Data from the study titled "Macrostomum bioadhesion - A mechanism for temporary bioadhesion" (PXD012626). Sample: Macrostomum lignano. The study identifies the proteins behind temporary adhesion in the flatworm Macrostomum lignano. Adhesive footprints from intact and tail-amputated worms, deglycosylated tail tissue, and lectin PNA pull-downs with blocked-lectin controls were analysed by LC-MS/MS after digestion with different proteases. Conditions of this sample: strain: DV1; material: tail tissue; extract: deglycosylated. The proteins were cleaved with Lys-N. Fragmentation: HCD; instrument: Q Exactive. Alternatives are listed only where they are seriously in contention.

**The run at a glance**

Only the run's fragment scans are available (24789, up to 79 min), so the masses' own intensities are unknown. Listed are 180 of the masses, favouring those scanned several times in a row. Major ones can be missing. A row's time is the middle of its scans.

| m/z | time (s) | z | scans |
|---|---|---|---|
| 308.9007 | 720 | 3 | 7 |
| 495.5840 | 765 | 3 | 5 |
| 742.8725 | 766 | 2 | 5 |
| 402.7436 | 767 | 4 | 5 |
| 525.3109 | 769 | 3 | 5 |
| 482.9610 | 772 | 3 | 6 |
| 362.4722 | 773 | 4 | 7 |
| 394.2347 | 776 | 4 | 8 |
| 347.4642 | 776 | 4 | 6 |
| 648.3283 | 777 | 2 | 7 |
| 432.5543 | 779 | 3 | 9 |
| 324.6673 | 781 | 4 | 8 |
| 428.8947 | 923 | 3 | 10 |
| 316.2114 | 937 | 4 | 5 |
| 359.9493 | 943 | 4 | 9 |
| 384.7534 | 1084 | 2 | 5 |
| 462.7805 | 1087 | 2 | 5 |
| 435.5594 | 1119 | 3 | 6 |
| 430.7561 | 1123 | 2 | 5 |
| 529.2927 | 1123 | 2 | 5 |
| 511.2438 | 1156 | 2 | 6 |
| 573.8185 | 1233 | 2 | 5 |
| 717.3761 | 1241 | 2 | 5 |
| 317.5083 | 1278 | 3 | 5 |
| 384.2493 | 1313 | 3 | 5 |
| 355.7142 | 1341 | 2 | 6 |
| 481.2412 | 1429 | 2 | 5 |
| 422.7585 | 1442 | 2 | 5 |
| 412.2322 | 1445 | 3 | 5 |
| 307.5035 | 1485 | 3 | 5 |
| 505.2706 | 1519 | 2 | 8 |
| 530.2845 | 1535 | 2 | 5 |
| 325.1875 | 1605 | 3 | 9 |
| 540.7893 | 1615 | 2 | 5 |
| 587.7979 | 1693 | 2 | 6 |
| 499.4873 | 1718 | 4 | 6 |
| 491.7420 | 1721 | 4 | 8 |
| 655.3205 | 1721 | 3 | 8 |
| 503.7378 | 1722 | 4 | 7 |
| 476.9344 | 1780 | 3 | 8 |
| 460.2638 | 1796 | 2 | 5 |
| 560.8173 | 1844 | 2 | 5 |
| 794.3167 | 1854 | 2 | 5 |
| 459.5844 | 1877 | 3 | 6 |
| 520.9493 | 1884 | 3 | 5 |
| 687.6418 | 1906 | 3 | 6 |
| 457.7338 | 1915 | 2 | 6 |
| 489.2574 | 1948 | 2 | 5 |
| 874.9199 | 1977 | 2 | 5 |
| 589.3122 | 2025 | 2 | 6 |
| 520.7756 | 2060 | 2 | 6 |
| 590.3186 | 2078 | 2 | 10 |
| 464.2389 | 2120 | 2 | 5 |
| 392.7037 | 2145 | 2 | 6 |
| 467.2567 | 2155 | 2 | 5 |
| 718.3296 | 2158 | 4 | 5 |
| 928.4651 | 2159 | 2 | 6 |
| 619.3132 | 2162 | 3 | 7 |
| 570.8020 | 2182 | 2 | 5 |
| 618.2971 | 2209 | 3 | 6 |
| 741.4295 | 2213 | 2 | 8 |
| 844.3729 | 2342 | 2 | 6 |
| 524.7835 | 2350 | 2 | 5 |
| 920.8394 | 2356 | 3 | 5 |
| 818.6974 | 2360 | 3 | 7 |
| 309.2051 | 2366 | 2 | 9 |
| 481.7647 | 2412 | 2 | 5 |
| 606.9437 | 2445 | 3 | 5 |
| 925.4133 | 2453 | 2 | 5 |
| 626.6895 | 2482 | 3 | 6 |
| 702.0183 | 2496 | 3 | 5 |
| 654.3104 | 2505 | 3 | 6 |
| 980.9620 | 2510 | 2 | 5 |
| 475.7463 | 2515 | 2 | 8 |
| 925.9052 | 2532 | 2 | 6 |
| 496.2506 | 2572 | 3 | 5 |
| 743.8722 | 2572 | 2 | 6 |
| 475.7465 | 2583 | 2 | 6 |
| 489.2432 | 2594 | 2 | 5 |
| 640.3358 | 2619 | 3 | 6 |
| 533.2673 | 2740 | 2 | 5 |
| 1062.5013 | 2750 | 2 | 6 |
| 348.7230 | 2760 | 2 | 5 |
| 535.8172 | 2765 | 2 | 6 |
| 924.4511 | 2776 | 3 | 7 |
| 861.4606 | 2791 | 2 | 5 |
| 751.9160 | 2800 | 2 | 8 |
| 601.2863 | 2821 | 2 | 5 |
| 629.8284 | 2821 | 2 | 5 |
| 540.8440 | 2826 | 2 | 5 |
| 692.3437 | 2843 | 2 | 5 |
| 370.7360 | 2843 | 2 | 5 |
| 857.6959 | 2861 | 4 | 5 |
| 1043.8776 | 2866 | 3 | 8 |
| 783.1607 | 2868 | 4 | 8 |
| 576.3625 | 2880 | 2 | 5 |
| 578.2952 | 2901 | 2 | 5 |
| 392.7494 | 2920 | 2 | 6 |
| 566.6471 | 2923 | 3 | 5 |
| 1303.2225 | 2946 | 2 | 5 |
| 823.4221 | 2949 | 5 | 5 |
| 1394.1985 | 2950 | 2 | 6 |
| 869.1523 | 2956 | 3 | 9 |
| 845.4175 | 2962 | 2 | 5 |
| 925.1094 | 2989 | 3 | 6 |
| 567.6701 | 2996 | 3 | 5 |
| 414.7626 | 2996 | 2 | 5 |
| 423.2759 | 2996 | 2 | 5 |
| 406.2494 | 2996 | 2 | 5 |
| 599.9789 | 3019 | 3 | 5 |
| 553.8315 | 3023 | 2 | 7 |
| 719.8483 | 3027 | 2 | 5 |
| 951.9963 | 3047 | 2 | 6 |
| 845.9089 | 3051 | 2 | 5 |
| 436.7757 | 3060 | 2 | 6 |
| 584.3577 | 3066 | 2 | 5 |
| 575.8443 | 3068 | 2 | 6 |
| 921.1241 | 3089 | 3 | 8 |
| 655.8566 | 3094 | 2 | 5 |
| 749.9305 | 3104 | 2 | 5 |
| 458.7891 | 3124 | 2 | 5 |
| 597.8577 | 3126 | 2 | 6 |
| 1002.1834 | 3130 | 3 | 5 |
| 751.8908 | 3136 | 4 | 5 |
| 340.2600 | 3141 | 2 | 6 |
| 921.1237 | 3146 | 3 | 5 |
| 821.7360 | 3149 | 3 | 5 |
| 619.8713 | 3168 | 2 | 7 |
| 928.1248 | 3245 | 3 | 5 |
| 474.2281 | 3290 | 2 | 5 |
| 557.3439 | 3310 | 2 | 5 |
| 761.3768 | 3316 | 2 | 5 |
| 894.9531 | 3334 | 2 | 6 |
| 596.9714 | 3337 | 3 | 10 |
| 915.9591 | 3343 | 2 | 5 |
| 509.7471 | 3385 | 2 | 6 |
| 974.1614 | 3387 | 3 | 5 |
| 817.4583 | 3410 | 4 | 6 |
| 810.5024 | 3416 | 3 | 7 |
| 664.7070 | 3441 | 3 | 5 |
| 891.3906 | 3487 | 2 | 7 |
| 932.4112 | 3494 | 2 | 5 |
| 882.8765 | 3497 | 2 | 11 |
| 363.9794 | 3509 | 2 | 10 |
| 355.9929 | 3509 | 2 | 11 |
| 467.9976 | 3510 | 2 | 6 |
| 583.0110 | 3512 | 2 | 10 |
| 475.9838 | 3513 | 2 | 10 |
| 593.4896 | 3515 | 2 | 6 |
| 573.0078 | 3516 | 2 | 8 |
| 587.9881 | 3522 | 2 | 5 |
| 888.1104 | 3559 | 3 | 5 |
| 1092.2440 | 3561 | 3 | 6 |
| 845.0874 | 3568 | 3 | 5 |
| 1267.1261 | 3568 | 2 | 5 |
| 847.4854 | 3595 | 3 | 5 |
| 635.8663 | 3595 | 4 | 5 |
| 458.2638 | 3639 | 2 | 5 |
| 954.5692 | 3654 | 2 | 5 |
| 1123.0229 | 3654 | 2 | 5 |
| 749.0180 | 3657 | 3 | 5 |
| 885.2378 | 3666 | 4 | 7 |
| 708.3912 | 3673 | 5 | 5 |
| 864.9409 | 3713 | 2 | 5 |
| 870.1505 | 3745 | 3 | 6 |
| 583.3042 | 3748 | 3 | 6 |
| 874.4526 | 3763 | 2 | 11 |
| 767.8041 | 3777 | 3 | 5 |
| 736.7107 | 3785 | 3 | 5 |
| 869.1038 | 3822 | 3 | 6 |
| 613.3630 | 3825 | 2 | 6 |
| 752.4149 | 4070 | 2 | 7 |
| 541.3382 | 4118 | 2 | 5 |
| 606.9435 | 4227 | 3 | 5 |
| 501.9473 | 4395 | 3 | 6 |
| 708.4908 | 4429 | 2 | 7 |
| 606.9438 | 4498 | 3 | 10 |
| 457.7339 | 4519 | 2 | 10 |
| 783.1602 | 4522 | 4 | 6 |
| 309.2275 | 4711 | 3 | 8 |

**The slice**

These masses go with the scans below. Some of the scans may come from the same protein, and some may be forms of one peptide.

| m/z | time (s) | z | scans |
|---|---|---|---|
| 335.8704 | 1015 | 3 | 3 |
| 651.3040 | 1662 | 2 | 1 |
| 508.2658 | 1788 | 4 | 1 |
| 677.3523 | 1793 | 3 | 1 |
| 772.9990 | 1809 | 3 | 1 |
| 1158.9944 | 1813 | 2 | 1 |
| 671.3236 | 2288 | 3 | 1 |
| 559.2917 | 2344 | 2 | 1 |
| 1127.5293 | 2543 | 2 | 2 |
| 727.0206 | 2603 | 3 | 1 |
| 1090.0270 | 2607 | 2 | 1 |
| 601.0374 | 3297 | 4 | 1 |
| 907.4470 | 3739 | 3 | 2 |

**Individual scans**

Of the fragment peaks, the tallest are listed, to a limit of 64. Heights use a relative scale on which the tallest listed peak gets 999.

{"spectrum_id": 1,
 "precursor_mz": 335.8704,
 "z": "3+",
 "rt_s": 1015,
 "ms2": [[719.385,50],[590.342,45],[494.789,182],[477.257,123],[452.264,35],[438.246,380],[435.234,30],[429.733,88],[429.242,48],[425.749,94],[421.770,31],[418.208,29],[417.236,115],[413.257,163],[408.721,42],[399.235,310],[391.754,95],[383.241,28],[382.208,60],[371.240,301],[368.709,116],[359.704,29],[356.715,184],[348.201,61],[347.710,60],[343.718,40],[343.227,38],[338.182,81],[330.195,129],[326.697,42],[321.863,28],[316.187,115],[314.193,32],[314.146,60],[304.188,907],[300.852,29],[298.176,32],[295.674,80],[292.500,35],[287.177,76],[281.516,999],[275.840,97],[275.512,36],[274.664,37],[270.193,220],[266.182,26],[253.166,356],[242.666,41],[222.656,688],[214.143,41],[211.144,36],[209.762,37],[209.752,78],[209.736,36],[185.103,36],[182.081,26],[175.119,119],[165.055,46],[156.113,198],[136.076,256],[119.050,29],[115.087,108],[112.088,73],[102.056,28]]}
Fragment annotation:
ion	m/z
y1	175.119
y2	338.182
y4^2	304.188
y5^2	368.709
y6^3	298.176
b2	270.193
b3	399.235
y4-NH3	590.342
y4-NH3^2	295.674
y5-NH3	719.385
y5-H2O^2	359.704
y6-NH3^2	438.246
b2-NH3	253.166
b3-NH3	382.208
a3	371.240
precursor-NH3^3	330.195
Imm-E	102.056
Imm-R-NH3	112.088
Imm-Y	136.076
Candidate: LRERLYR
How sure: toss-up, 50%
Alternatives: KAARYAGIR [long shot, 10%]; none of these [toss-up, 40%]
Different peptides fit this precursor.

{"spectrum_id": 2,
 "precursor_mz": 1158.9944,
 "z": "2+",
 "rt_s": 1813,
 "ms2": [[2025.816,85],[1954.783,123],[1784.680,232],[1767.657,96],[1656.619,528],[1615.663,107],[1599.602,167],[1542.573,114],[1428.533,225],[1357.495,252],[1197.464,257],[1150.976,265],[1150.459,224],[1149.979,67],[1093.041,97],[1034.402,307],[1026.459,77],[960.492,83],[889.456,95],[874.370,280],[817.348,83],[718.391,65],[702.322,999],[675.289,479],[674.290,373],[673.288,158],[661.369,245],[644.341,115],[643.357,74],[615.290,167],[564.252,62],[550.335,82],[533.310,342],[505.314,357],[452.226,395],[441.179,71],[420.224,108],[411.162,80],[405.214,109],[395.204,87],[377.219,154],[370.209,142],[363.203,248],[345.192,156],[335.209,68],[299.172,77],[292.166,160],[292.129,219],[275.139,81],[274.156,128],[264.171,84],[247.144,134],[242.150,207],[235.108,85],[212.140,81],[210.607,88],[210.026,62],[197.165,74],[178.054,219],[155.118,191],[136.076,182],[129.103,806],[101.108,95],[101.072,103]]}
Fragment annotation:
ion	m/z
y3	395.204
y4	452.226
y5	615.290
y6	702.322
y7	817.348
y8	874.370
y9	1034.402
y10	1197.464
y11	1357.495
y12	1428.533
y13	1542.573
y14	1599.602
y15	1656.619
y16	1784.680
y18	1954.783
y19	2025.816
b2	292.166
b3	363.203
b4	420.224
b5	533.310
b6	661.369
b7	718.391
b9	889.456
b10	960.492
b15	1615.663
y16-NH3	1767.657
b2-H2O	274.156
b2-NH3	275.139
b3-H2O	345.192
b6-H2O	643.357
b6-NH3	644.341
a1	101.108
a2	264.171
a3	335.209
a5	505.314
precursor-H2O^2	1149.979
internal YA	235.108
internal LQ	242.150
internal YAG	292.129
internal GLQ	299.172
internal AGLQ	370.209
internal YAGL	405.214
Imm-Q	101.072
Imm-Y	136.076
Candidate: KYAGLQGGNAC[Carbamidomethyl]YC[Carbamidomethyl]GDSYGRYG
How sure: near certain, 99%
From: WSC domain-containing protein (BOX15_Mlig032065g1, A0A267G580)

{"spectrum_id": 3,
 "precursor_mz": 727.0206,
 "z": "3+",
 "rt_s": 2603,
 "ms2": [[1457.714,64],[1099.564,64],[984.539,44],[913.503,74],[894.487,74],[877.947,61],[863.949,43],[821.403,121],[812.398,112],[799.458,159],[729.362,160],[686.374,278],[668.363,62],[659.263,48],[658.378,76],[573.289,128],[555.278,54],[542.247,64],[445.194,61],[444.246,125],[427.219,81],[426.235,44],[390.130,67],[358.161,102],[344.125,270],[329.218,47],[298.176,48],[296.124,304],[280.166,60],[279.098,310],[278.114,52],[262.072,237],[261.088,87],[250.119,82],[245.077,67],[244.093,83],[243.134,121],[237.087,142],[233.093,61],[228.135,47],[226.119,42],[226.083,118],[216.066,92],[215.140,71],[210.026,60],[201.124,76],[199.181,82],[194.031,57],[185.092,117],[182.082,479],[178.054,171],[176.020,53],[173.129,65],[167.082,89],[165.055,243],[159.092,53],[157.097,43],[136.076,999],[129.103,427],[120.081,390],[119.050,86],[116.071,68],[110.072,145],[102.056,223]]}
Fragment annotation:
ion	m/z
y1	182.082
y2	296.124
b3	329.218
b4	444.246
b5	573.289
b6	686.374
b7	799.458
b8	913.503
b9	984.539
b10	1099.564
b13	1457.714
b13^2	729.362
b15^2	821.403
b16^2	877.947
y2-H2O	278.114
y2-NH3	279.098
b4-H2O	426.235
b4-NH3	427.219
b5-H2O	555.278
b6-H2O	668.363
b15-H2O^2	812.398
a6	658.378
internal PS-CO	157.097
internal PS-H2O	167.082
internal SL-CO	173.129
internal PS	185.092
internal SL	201.124
internal EI-CO	215.140
internal EN-H2O	226.083
internal LN	228.135
internal EI	243.134
internal EN	244.093
internal DE	245.077
internal PSL-H2O	280.166
internal PSL	298.176
internal LDE	358.161
internal SLDE	445.194
Imm-E	102.056
Imm-Y	136.076
Candidate: KSLDEILNADKDDPSLENY
How sure: near certain, 99%
From: Rho GDP-dissociation inhibitor 3 (BOX15_Mlig000762g1, A0A267FS27)

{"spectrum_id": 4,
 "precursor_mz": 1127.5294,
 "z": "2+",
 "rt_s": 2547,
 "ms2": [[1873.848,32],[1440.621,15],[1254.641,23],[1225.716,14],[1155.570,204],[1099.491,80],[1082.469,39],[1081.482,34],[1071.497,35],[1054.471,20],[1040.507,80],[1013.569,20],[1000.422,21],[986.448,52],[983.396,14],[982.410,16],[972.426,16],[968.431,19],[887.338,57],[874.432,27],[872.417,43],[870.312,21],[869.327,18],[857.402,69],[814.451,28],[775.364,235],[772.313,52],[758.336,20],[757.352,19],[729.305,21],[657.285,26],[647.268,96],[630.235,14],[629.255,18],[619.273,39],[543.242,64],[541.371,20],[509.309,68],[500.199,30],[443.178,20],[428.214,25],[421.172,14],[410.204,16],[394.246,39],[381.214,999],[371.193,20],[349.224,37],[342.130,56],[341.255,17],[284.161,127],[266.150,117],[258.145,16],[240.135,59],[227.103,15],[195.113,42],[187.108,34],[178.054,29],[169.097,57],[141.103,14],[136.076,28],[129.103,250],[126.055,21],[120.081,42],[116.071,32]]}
Fragment annotation:
ion	m/z
y1	116.071
y2	187.108
y3	284.161
y4	381.214
y5	509.309
y8	814.451
y11	1155.570
y12	1254.641
b3	371.193
b4	428.214
b5	543.242
b6	657.285
b7	772.313
b8	887.338
b9	1000.422
b10	1099.491
b13	1440.621
b17	1873.848
y2-H2O	169.097
y3-H2O	266.150
y10-H2O	1040.507
b4-H2O	410.204
b8-H2O	869.327
b8-NH3	870.312
b9-H2O	982.410
b9-NH3	983.396
b10-H2O	1081.482
b10-NH3	1082.469
a9	972.426
a10	1071.497
internal PP	195.113
internal PE	227.103
internal EK-H2O	240.135
internal EK	258.145
internal PED	342.130
internal KPPA	394.246
internal DTGF	421.172
internal PEDT	443.178
internal PEDTG	500.199
internal PEDTGF	647.268
Imm-F	120.081
Candidate: [Acetyl]-AEKGDNDDLVPEDTGFKPPAP
How sure: near certain, 99%
From: Rho GDP-dissociation inhibitor 3 (BOX15_Mlig000762g1, A0A267FS27)

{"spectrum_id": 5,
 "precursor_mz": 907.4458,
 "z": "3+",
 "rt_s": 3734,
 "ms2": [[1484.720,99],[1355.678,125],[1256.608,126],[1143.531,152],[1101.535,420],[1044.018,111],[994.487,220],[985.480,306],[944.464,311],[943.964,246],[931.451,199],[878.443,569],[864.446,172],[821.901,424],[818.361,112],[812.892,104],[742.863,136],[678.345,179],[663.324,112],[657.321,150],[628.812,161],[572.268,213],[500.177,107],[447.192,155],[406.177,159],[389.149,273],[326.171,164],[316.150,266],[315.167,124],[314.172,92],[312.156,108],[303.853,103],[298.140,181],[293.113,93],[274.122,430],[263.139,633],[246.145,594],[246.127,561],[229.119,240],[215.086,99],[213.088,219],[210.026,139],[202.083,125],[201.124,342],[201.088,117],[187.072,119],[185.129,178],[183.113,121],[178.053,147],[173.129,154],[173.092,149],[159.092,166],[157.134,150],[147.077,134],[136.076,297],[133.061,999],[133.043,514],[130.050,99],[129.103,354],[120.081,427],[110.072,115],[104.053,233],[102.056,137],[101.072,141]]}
Fragment annotation:
ion	m/z
y1	133.061
y2	246.145
y3	406.177
b5^2	274.122
b7	818.361
b8	931.451
b10	1143.531
b10^2	572.268
b11	1256.608
b11^2	628.812
b12	1355.678
b12^2	678.345
b13	1484.720
b13^2	742.863
b15^2	821.901
b16^2	878.443
b17^2	943.964
b18^2	994.487
b19^2	1044.018
b20^2	1101.535
y2-NH3	229.119
y3-NH3	389.149
b15-H2O^2	812.892
b18-H2O^2	985.480
internal TV-CO	173.129
internal TV-H2O	183.113
internal TV	201.124
internal PD	213.088
internal TVD-H2O	298.140
internal TVD	316.150
internal DLP	326.171
internal MTVD	447.192
Imm-E	102.056
Imm-M	104.053
Imm-C(cam)	133.043
b17^2 isotope	944.464
Candidate: KDSTDRDLPDLVETGLMTVDLC[Carbamidomethyl]IN
How sure: near certain, 99%
From: WSC domain-containing protein (BOX15_Mlig032065g1, A0A267G580)

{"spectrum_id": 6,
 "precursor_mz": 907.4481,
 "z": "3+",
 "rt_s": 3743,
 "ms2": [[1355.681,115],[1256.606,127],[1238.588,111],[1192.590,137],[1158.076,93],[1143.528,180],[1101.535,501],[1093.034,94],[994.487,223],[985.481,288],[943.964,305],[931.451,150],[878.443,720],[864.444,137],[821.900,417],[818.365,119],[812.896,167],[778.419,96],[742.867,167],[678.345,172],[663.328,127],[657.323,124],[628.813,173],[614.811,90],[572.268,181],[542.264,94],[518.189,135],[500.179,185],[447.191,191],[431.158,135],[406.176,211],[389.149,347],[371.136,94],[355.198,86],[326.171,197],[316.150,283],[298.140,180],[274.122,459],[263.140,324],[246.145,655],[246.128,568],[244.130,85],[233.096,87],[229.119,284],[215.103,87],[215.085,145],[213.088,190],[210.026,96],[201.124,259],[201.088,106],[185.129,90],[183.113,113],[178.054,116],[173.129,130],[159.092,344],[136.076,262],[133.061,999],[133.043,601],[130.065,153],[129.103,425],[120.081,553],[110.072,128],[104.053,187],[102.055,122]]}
The same precursor as scan 5 and at about the same time. Recurring here: that scan's b15^2, b16^2, b17^2, b18^2, b20^2, y1, y2 and y3.
Fragment annotation:
ion	m/z
y1	133.061
y2	246.145
y3	406.176
b2	244.130
b5^2	274.122
b7	818.365
b8	931.451
b10	1143.528
b10^2	572.268
b11	1256.606
b11^2	628.813
b12	1355.681
b12^2	678.345
b13^2	742.867
b15^2	821.900
b16^2	878.443
b17^2	943.964
b18^2	994.487
b20^2	1101.535
b21^2	1158.076
y2-NH3	229.119
y3-NH3	389.149
b15-H2O^2	812.896
b18-H2O^2	985.481
internal TV-CO	173.129
internal TV-H2O	183.113
internal TV	201.124
internal PD	213.088
internal MT-H2O	215.085
internal VD	215.103
internal MT	233.096
internal TVD-H2O	298.140
internal TVD	316.150
internal DLP	326.171
internal MTVD	447.191
Imm-E	102.055
Imm-M	104.053
Imm-C(cam)	133.043
Candidate: KDSTDRDLPDLVETGLMTVDLC[Carbamidomethyl]IN
How sure: near certain, 99%
From: WSC domain-containing protein (BOX15_Mlig032065g1, A0A267G580)

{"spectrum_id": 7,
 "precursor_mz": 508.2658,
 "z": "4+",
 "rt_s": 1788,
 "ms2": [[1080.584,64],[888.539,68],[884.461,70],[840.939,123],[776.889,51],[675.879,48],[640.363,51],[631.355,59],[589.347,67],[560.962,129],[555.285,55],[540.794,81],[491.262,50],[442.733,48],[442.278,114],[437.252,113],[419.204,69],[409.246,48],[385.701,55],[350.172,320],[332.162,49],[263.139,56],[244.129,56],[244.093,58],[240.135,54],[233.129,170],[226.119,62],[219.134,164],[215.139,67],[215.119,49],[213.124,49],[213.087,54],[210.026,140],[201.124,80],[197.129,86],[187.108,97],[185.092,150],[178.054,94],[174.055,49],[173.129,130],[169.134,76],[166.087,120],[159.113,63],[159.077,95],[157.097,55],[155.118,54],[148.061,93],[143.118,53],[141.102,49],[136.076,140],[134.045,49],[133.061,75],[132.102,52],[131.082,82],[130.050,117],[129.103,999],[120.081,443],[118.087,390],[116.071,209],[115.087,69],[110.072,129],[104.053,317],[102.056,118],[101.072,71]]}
Fragment annotation:
ion	m/z
y1	118.087
y2	219.134
y3	350.172
b2	244.129
b8	884.461
b8^2	442.733
b9^2	491.262
b10	1080.584
b10^2	540.794
b12^2	640.363
b13^2	675.879
b17^2	840.939
b17^3	560.962
y2-H2O	201.124
y3-H2O	332.162
b2-H2O	226.119
b4-NH3^2	185.092
b12-H2O^2	631.355
internal AGD	244.093
Imm-M	104.053
Candidate: KDAANRDLPVKAASAGDMTV
How sure: very likely, 90%
From: WSC domain-containing protein (BOX15_Mlig032065g1, A0A267G580)

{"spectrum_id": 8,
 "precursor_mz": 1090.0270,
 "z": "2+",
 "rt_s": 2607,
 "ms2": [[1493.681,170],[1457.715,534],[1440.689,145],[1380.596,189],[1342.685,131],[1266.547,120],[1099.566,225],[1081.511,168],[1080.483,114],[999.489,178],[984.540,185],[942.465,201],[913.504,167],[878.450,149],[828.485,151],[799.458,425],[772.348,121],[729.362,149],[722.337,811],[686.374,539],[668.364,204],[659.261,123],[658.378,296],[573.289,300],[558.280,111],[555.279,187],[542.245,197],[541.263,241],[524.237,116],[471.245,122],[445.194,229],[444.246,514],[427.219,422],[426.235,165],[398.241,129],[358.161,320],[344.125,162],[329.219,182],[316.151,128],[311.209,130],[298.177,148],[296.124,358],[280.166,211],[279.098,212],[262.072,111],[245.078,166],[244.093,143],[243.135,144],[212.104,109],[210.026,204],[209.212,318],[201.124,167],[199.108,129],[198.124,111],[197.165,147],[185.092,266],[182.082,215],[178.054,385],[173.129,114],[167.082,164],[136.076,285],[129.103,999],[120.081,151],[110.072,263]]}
Same neutral mass as scan 3, at another charge and at about the same time. Shared peaks include scan 3's b7, b8, b9, b10, b13, b13^2, y1 and y2.
Fragment annotation:
ion	m/z
y1	182.082
y2	296.124
y6	722.337
y9	1080.483
y11	1266.547
y12	1380.596
y13	1493.681
b3	329.219
b4	444.246
b5	573.289
b6	686.374
b7	799.458
b8	913.504
b9	984.540
b10	1099.566
b12	1342.685
b13	1457.715
b13^2	729.362
b17^2	942.465
b18^2	999.489
y2-NH3	279.098
b2-H2O	198.124
b2-NH3	199.108
b3-H2O	311.209
b4-H2O	426.235
b4-NH3	427.219
b5-H2O	555.279
b6-H2O	668.364
b13-NH3	1440.689
a6	658.378
precursor-NH3^2	1081.511
internal PS-H2O	167.082
internal SL-CO	173.129
internal PS	185.092
internal SL	201.124
internal EI	243.135
internal EN	244.093
internal DE	245.078
internal PSL-H2O	280.166
internal PSL	298.177
internal SLD	316.151
internal LDE	358.161
internal SLDE	445.194
internal LDEI	471.245
internal PSLEN	541.263
Imm-Y	136.076
Candidate: KSLDEILNADKDDPSLENY
How sure: near certain, 99%
From: Rho GDP-dissociation inhibitor 3 (BOX15_Mlig000762g1, A0A267FS27)

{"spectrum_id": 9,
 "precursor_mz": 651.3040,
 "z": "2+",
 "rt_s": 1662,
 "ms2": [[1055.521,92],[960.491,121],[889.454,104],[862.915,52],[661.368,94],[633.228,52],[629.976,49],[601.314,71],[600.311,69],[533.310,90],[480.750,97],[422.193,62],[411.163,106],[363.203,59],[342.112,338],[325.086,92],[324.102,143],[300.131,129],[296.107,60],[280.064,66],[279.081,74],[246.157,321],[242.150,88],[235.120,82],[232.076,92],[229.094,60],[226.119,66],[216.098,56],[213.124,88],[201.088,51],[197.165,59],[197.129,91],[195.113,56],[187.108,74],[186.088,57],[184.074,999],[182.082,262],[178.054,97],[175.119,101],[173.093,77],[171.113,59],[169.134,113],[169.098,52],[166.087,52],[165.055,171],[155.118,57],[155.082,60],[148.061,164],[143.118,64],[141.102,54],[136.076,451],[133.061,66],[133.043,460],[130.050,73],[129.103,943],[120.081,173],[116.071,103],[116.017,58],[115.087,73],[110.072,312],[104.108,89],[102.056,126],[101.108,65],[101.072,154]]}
Relative to scan 2, the neutral mass is about 1015.38 Da lighter. The peaks in common include that scan's b3, b5, b6, b9 and b10. Moved by the same mass: scan 2's y10 to 182.082 (y1 here), y11 to 342.112 (y2 here).
Fragment annotation:
ion	m/z
y1	182.082
y2	342.112
b3	363.203
b5	533.310
b6	661.368
b9	889.454
b10	960.491
b10^2	480.750
y2-H2O	324.102
a1	101.108
Imm-Q	101.072
Imm-C(cam)	133.043
Imm-Y	136.076
Candidate: KYAGLQGGNAC[Carbamidomethyl]Y
How sure: near certain, 99%
From: WSC domain-containing protein (BOX15_Mlig032065g1, A0A267G580)

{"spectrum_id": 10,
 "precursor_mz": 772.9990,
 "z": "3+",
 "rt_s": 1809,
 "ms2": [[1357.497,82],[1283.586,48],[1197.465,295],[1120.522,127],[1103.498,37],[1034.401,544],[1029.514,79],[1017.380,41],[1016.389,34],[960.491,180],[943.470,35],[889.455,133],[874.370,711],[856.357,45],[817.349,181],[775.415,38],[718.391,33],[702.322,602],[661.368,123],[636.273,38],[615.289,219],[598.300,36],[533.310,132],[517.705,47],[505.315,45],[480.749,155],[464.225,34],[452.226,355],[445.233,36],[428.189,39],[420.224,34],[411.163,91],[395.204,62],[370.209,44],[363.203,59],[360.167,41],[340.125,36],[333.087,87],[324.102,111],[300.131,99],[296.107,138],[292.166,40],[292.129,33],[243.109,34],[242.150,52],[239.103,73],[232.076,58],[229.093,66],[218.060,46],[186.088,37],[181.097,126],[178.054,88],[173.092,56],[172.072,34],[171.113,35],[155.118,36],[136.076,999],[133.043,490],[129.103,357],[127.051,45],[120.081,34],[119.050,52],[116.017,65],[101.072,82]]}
Same neutral mass as scan 2, in a different charge state and at about the same time. Shared peaks include scan 2's y4, y5, y6, y7, y8, y9, y10 and y11.
Fragment annotation:
ion	m/z
y2	239.103
y3	395.204
y4	452.226
y5	615.289
y6	702.322
y7	817.349
y8	874.370
y9	1034.401
y9^2	517.705
y10	1197.465
y11	1357.497
b2	292.166
b3	363.203
b4	420.224
b5	533.310
b6	661.368
b7	718.391
b8	775.415
b9	889.455
b9^2	445.233
b10	960.491
b10^2	480.749
b11	1120.522
b12	1283.586
y8-H2O	856.357
y9-H2O	1016.389
y9-NH3	1017.380
b10-NH3	943.470
b11-NH3	1103.498
a5	505.315
internal GL	171.113
internal GN	172.072
internal QG	186.088
internal C[Carbamidomethyl]G	218.060
internal GGN	229.093
internal AC[Carbamidomethyl]	232.076
internal LQ	242.150
internal QGG	243.109
internal YAG	292.129
internal C[Carbamidomethyl]Y-CO	296.107
internal GGNA	300.131
internal C[Carbamidomethyl]Y	324.102
internal C[Carbamidomethyl]GD	333.087
internal AGLQ	370.209
internal SYGR	464.225
Imm-Q	101.072
Imm-C(cam)	133.043
Imm-Y	136.076
Candidate: KYAGLQGGNAC[Carbamidomethyl]YC[Carbamidomethyl]GDSYGRYG
How sure: near certain, 99%
From: WSC domain-containing protein (BOX15_Mlig032065g1, A0A267G580)

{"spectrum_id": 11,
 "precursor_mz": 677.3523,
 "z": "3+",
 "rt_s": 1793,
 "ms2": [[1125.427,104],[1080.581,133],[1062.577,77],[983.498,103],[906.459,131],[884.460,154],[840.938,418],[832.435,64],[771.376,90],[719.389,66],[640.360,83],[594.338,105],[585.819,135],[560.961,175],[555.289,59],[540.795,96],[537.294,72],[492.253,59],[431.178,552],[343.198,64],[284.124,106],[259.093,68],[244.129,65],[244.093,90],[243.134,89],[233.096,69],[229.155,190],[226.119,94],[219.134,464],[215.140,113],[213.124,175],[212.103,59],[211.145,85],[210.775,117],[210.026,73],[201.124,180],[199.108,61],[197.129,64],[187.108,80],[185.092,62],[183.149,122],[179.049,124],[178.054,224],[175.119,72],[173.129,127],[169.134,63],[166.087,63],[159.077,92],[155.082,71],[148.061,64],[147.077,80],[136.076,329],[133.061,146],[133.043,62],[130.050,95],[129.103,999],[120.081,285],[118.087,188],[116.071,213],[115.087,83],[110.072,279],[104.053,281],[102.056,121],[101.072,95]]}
Same neutral mass as scan 7, in a different charge state and at about the same time. The peaks in common include scan 7's b2, b8, b10, b10^2, b12^2, b17^2, y1 and y2.
Fragment annotation:
ion	m/z
y1	118.087
y2	219.134
b2	244.129
b7	771.376
b8	884.460
b10	1080.581
b10^2	540.795
b12^2	640.360
b14^2	719.389
b17^2	840.938
b18^2	906.459
y2-H2O	201.124
b2-H2O	226.119
b4-NH3^2	185.092
b10-H2O	1062.577
internal AGD	244.093
Imm-M	104.053
Candidate: KDAANRDLPVKAASAGDMTV
How sure: very likely, 90%
From: WSC domain-containing protein (BOX15_Mlig032065g1, A0A267G580)

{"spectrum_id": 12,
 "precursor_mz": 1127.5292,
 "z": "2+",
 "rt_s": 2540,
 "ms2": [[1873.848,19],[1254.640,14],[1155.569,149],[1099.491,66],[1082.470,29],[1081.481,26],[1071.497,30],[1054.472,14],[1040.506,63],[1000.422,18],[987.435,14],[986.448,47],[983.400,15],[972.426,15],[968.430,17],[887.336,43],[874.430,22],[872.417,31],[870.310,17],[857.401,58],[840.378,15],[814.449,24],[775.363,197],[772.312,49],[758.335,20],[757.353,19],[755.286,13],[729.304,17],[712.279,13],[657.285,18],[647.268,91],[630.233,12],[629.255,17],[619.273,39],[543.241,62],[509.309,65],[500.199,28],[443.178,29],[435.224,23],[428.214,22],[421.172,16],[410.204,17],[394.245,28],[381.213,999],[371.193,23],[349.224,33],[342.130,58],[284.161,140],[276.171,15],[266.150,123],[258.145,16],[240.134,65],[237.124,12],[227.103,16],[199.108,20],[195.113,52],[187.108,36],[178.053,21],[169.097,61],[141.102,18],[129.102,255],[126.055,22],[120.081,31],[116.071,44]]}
Same precursor as scan 4 and at about the same time. Recurring here: that scan's y1, y2, y3, y4, y5, y8, y11 and y12.
Fragment annotation:
ion	m/z
y1	116.071
y2	187.108
y3	284.161
y4	381.213
y5	509.309
y8	814.449
y11	1155.569
y12	1254.640
b3	371.193
b4	428.214
b5	543.241
b6	657.285
b7	772.312
b8	887.336
b9	1000.422
b10	1099.491
b17	1873.848
y2-H2O	169.097
y3-H2O	266.150
y10-H2O	1040.506
b4-H2O	410.204
b7-NH3	755.286
b8-NH3	870.310
b9-NH3	983.400
b10-H2O	1081.481
b10-NH3	1082.470
a9	972.426
a10	1071.497
internal PP	195.113
internal PE-CO	199.108
internal PE	227.103
internal EK-H2O	240.134
internal EK	258.145
internal FK	276.171
internal PED	342.130
internal KPPA	394.245
internal DTGF	421.172
internal PEDT	443.178
internal PEDTG	500.199
internal PEDTGF	647.268
Imm-F	120.081
Candidate: [Acetyl]-AEKGDNDDLVPEDTGFKPPAP
How sure: near certain, 99%
From: Rho GDP-dissociation inhibitor 3 (BOX15_Mlig000762g1, A0A267FS27)

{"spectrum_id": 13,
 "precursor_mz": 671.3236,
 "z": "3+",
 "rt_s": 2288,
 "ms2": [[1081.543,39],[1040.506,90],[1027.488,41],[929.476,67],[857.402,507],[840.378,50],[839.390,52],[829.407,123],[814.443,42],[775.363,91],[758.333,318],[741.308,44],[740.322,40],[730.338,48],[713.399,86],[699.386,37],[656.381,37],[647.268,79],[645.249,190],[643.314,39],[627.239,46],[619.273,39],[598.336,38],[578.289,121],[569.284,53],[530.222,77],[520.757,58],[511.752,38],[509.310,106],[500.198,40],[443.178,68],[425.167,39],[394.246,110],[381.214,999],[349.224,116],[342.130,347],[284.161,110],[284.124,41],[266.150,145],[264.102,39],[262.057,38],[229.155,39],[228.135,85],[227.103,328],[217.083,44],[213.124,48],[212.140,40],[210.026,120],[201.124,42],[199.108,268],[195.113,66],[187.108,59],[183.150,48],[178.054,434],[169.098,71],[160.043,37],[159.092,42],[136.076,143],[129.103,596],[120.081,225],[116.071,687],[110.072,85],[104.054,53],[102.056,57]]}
Against scan 12, this peptide measures about 242.09 Da lighter. Shared peaks include that scan's y1, y2, y3, y4, y5 and y8. Shifted by that mass: that scan's b7 to 530.222 (b5 here), b8 to 645.249 (b6 here), b9 to 758.333 (b7 here), b10 to 857.402 (b8 here).
Fragment annotation:
ion	m/z
y1	116.071
y2	187.108
y3	284.161
y4	381.214
y5	509.310
y6	656.381
y7	713.399
y8	814.443
y9	929.476
y11^2	578.289
b5	530.222
b6	645.249
b7	758.333
b8	857.402
y3-H2O	266.150
y10-H2O	1040.506
y10-H2O^2	520.757
y11-H2O^2	569.284
b2-NH3	169.098
b3-NH3	284.124
b6-H2O	627.239
b7-H2O	740.322
b7-NH3	741.308
b8-H2O	839.390
b8-NH3	840.378
a7	730.338
a8	829.407
internal PP	195.113
internal PE-CO	199.108
internal DT	217.083
internal PE	227.103
internal PED	342.130
internal KPPA	394.246
internal PEDT	443.178
internal PEDTG	500.198
internal PEDTGF	647.268
Imm-E	102.056
Imm-F	120.081
Candidate: KGDNDDLVPEDTGFKPPAP
How sure: near certain, 99%
From: Rho GDP-dissociation inhibitor 3 (BOX15_Mlig000762g1, A0A267FS27)

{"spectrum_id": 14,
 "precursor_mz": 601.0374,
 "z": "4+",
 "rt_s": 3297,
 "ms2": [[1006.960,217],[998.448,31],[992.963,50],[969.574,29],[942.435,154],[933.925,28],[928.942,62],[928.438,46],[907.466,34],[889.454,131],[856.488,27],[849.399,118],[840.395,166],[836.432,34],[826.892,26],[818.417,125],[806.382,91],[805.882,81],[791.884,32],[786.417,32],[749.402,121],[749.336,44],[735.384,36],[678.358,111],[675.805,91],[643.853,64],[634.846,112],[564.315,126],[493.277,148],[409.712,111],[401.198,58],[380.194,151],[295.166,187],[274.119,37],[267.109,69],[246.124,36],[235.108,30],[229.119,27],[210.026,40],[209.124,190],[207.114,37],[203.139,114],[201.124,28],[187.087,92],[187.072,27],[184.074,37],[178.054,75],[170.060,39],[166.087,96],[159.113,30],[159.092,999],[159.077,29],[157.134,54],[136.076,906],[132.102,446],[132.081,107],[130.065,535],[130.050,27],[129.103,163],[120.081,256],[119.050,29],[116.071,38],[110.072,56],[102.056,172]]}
Fragment annotation:
ion	m/z
y1	132.102
y2	203.139
b6	735.384
b11^2	675.805
b12^2	749.336
b13^2	805.882
b14^2	849.399
b15^2	942.435
b16^2	1006.960
b14-H2O^2	840.395
b15-NH3^2	933.925
b16-NH3^2	998.448
Imm-E	102.056
Imm-F	120.081
Imm-W	159.092
b13^2 isotope	806.382
Candidate: KSRFTDDDRNDFLSWEWAI
How sure: near certain, 99%
From: Rho GDP-dissociation inhibitor 3 (BOX15_Mlig000762g1, A0A267FS27)

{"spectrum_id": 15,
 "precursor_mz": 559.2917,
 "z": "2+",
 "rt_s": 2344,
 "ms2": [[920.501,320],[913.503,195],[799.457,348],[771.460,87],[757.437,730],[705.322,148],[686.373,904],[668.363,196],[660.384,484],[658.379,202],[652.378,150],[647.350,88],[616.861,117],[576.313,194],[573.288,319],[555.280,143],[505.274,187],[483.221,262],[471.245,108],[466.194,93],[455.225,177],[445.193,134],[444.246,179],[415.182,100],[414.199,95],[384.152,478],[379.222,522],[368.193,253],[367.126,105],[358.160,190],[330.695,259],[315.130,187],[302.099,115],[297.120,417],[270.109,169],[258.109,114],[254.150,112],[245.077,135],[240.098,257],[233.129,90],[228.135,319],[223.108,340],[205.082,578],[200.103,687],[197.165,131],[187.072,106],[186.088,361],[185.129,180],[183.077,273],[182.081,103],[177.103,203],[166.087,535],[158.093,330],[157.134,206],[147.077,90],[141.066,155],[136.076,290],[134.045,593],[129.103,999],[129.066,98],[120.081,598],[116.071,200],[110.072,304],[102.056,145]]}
Compared with scan 8, the neutral mass is about 1061.47 Da lighter. Recurring here: scan 8's b4, b5, b6, b7 and b8. Moved by the same mass: scan 8's y11 to 205.082 (y2 here).
Fragment annotation:
ion	m/z
y1	134.045
y2	205.082
b4	444.246
b5	573.288
b6	686.373
b7	799.457
b8	913.503
y2-H2O	187.072
y3-NH3	302.099
y4-H2O	414.199
y4-NH3	415.182
b5-H2O	555.280
b6-H2O	668.363
a6	658.379
a7	771.460
internal LDE	358.160
internal SLDE	445.193
internal LDEI	471.245
Imm-E	102.056
Candidate: KSLDEILNAD
How sure: near certain, 99%
From: Rho GDP-dissociation inhibitor 3 (BOX15_Mlig000762g1, A0A267FS27)

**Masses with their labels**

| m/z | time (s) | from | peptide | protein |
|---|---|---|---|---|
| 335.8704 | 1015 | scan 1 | LRERLYR (only a guess) | - |
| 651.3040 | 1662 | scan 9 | KYAGLQGGNAC[Carbamidomethyl]Y | WSC domain-containing protein (A0A267G580) |
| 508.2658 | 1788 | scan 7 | KDAANRDLPVKAASAGDMTV | WSC domain-containing protein (A0A267G580) |
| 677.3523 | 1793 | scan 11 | KDAANRDLPVKAASAGDMTV | WSC domain-containing protein (A0A267G580) |
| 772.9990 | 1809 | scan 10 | KYAGLQGGNAC[Carbamidomethyl]YC[Carbamidomethyl]GDSYGRYG | WSC domain-containing protein (A0A267G580) |
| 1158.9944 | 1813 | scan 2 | KYAGLQGGNAC[Carbamidomethyl]YC[Carbamidomethyl]GDSYGRYG | WSC domain-containing protein (A0A267G580) |
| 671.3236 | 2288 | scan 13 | KGDNDDLVPEDTGFKPPAP | Rho GDP-dissociation inhibitor 3 (A0A267FS27) |
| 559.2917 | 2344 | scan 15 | KSLDEILNAD | Rho GDP-dissociation inhibitor 3 (A0A267FS27) |
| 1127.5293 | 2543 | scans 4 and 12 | [Acetyl]-AEKGDNDDLVPEDTGFKPPAP | Rho GDP-dissociation inhibitor 3 (A0A267FS27) |
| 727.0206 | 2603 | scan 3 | KSLDEILNADKDDPSLENY | Rho GDP-dissociation inhibitor 3 (A0A267FS27) |
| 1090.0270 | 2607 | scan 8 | KSLDEILNADKDDPSLENY | Rho GDP-dissociation inhibitor 3 (A0A267FS27) |
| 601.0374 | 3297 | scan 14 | KSRFTDDDRNDFLSWEWAI | Rho GDP-dissociation inhibitor 3 (A0A267FS27) |
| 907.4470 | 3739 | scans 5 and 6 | KDSTDRDLPDLVETGLMTVDLC[Carbamidomethyl]IN | WSC domain-containing protein (A0A267G580) |

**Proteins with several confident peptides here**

- Scans 2, 5, 6, 7, 9, 10 and 11: 4 peptides of WSC domain-containing protein (BOX15_Mlig032065g1, A0A267G580). These scans cover residues 1108-1131, 1139-1159 and 1351-1370 of its 1483 residues.
- Scans 3, 4, 8, 12, 13, 14 and 15: 5 peptides of Rho GDP-dissociation inhibitor 3 (BOX15_Mlig000762g1, A0A267FS27). These scans cover residues 13-52 and 182-200 of its 208 residues.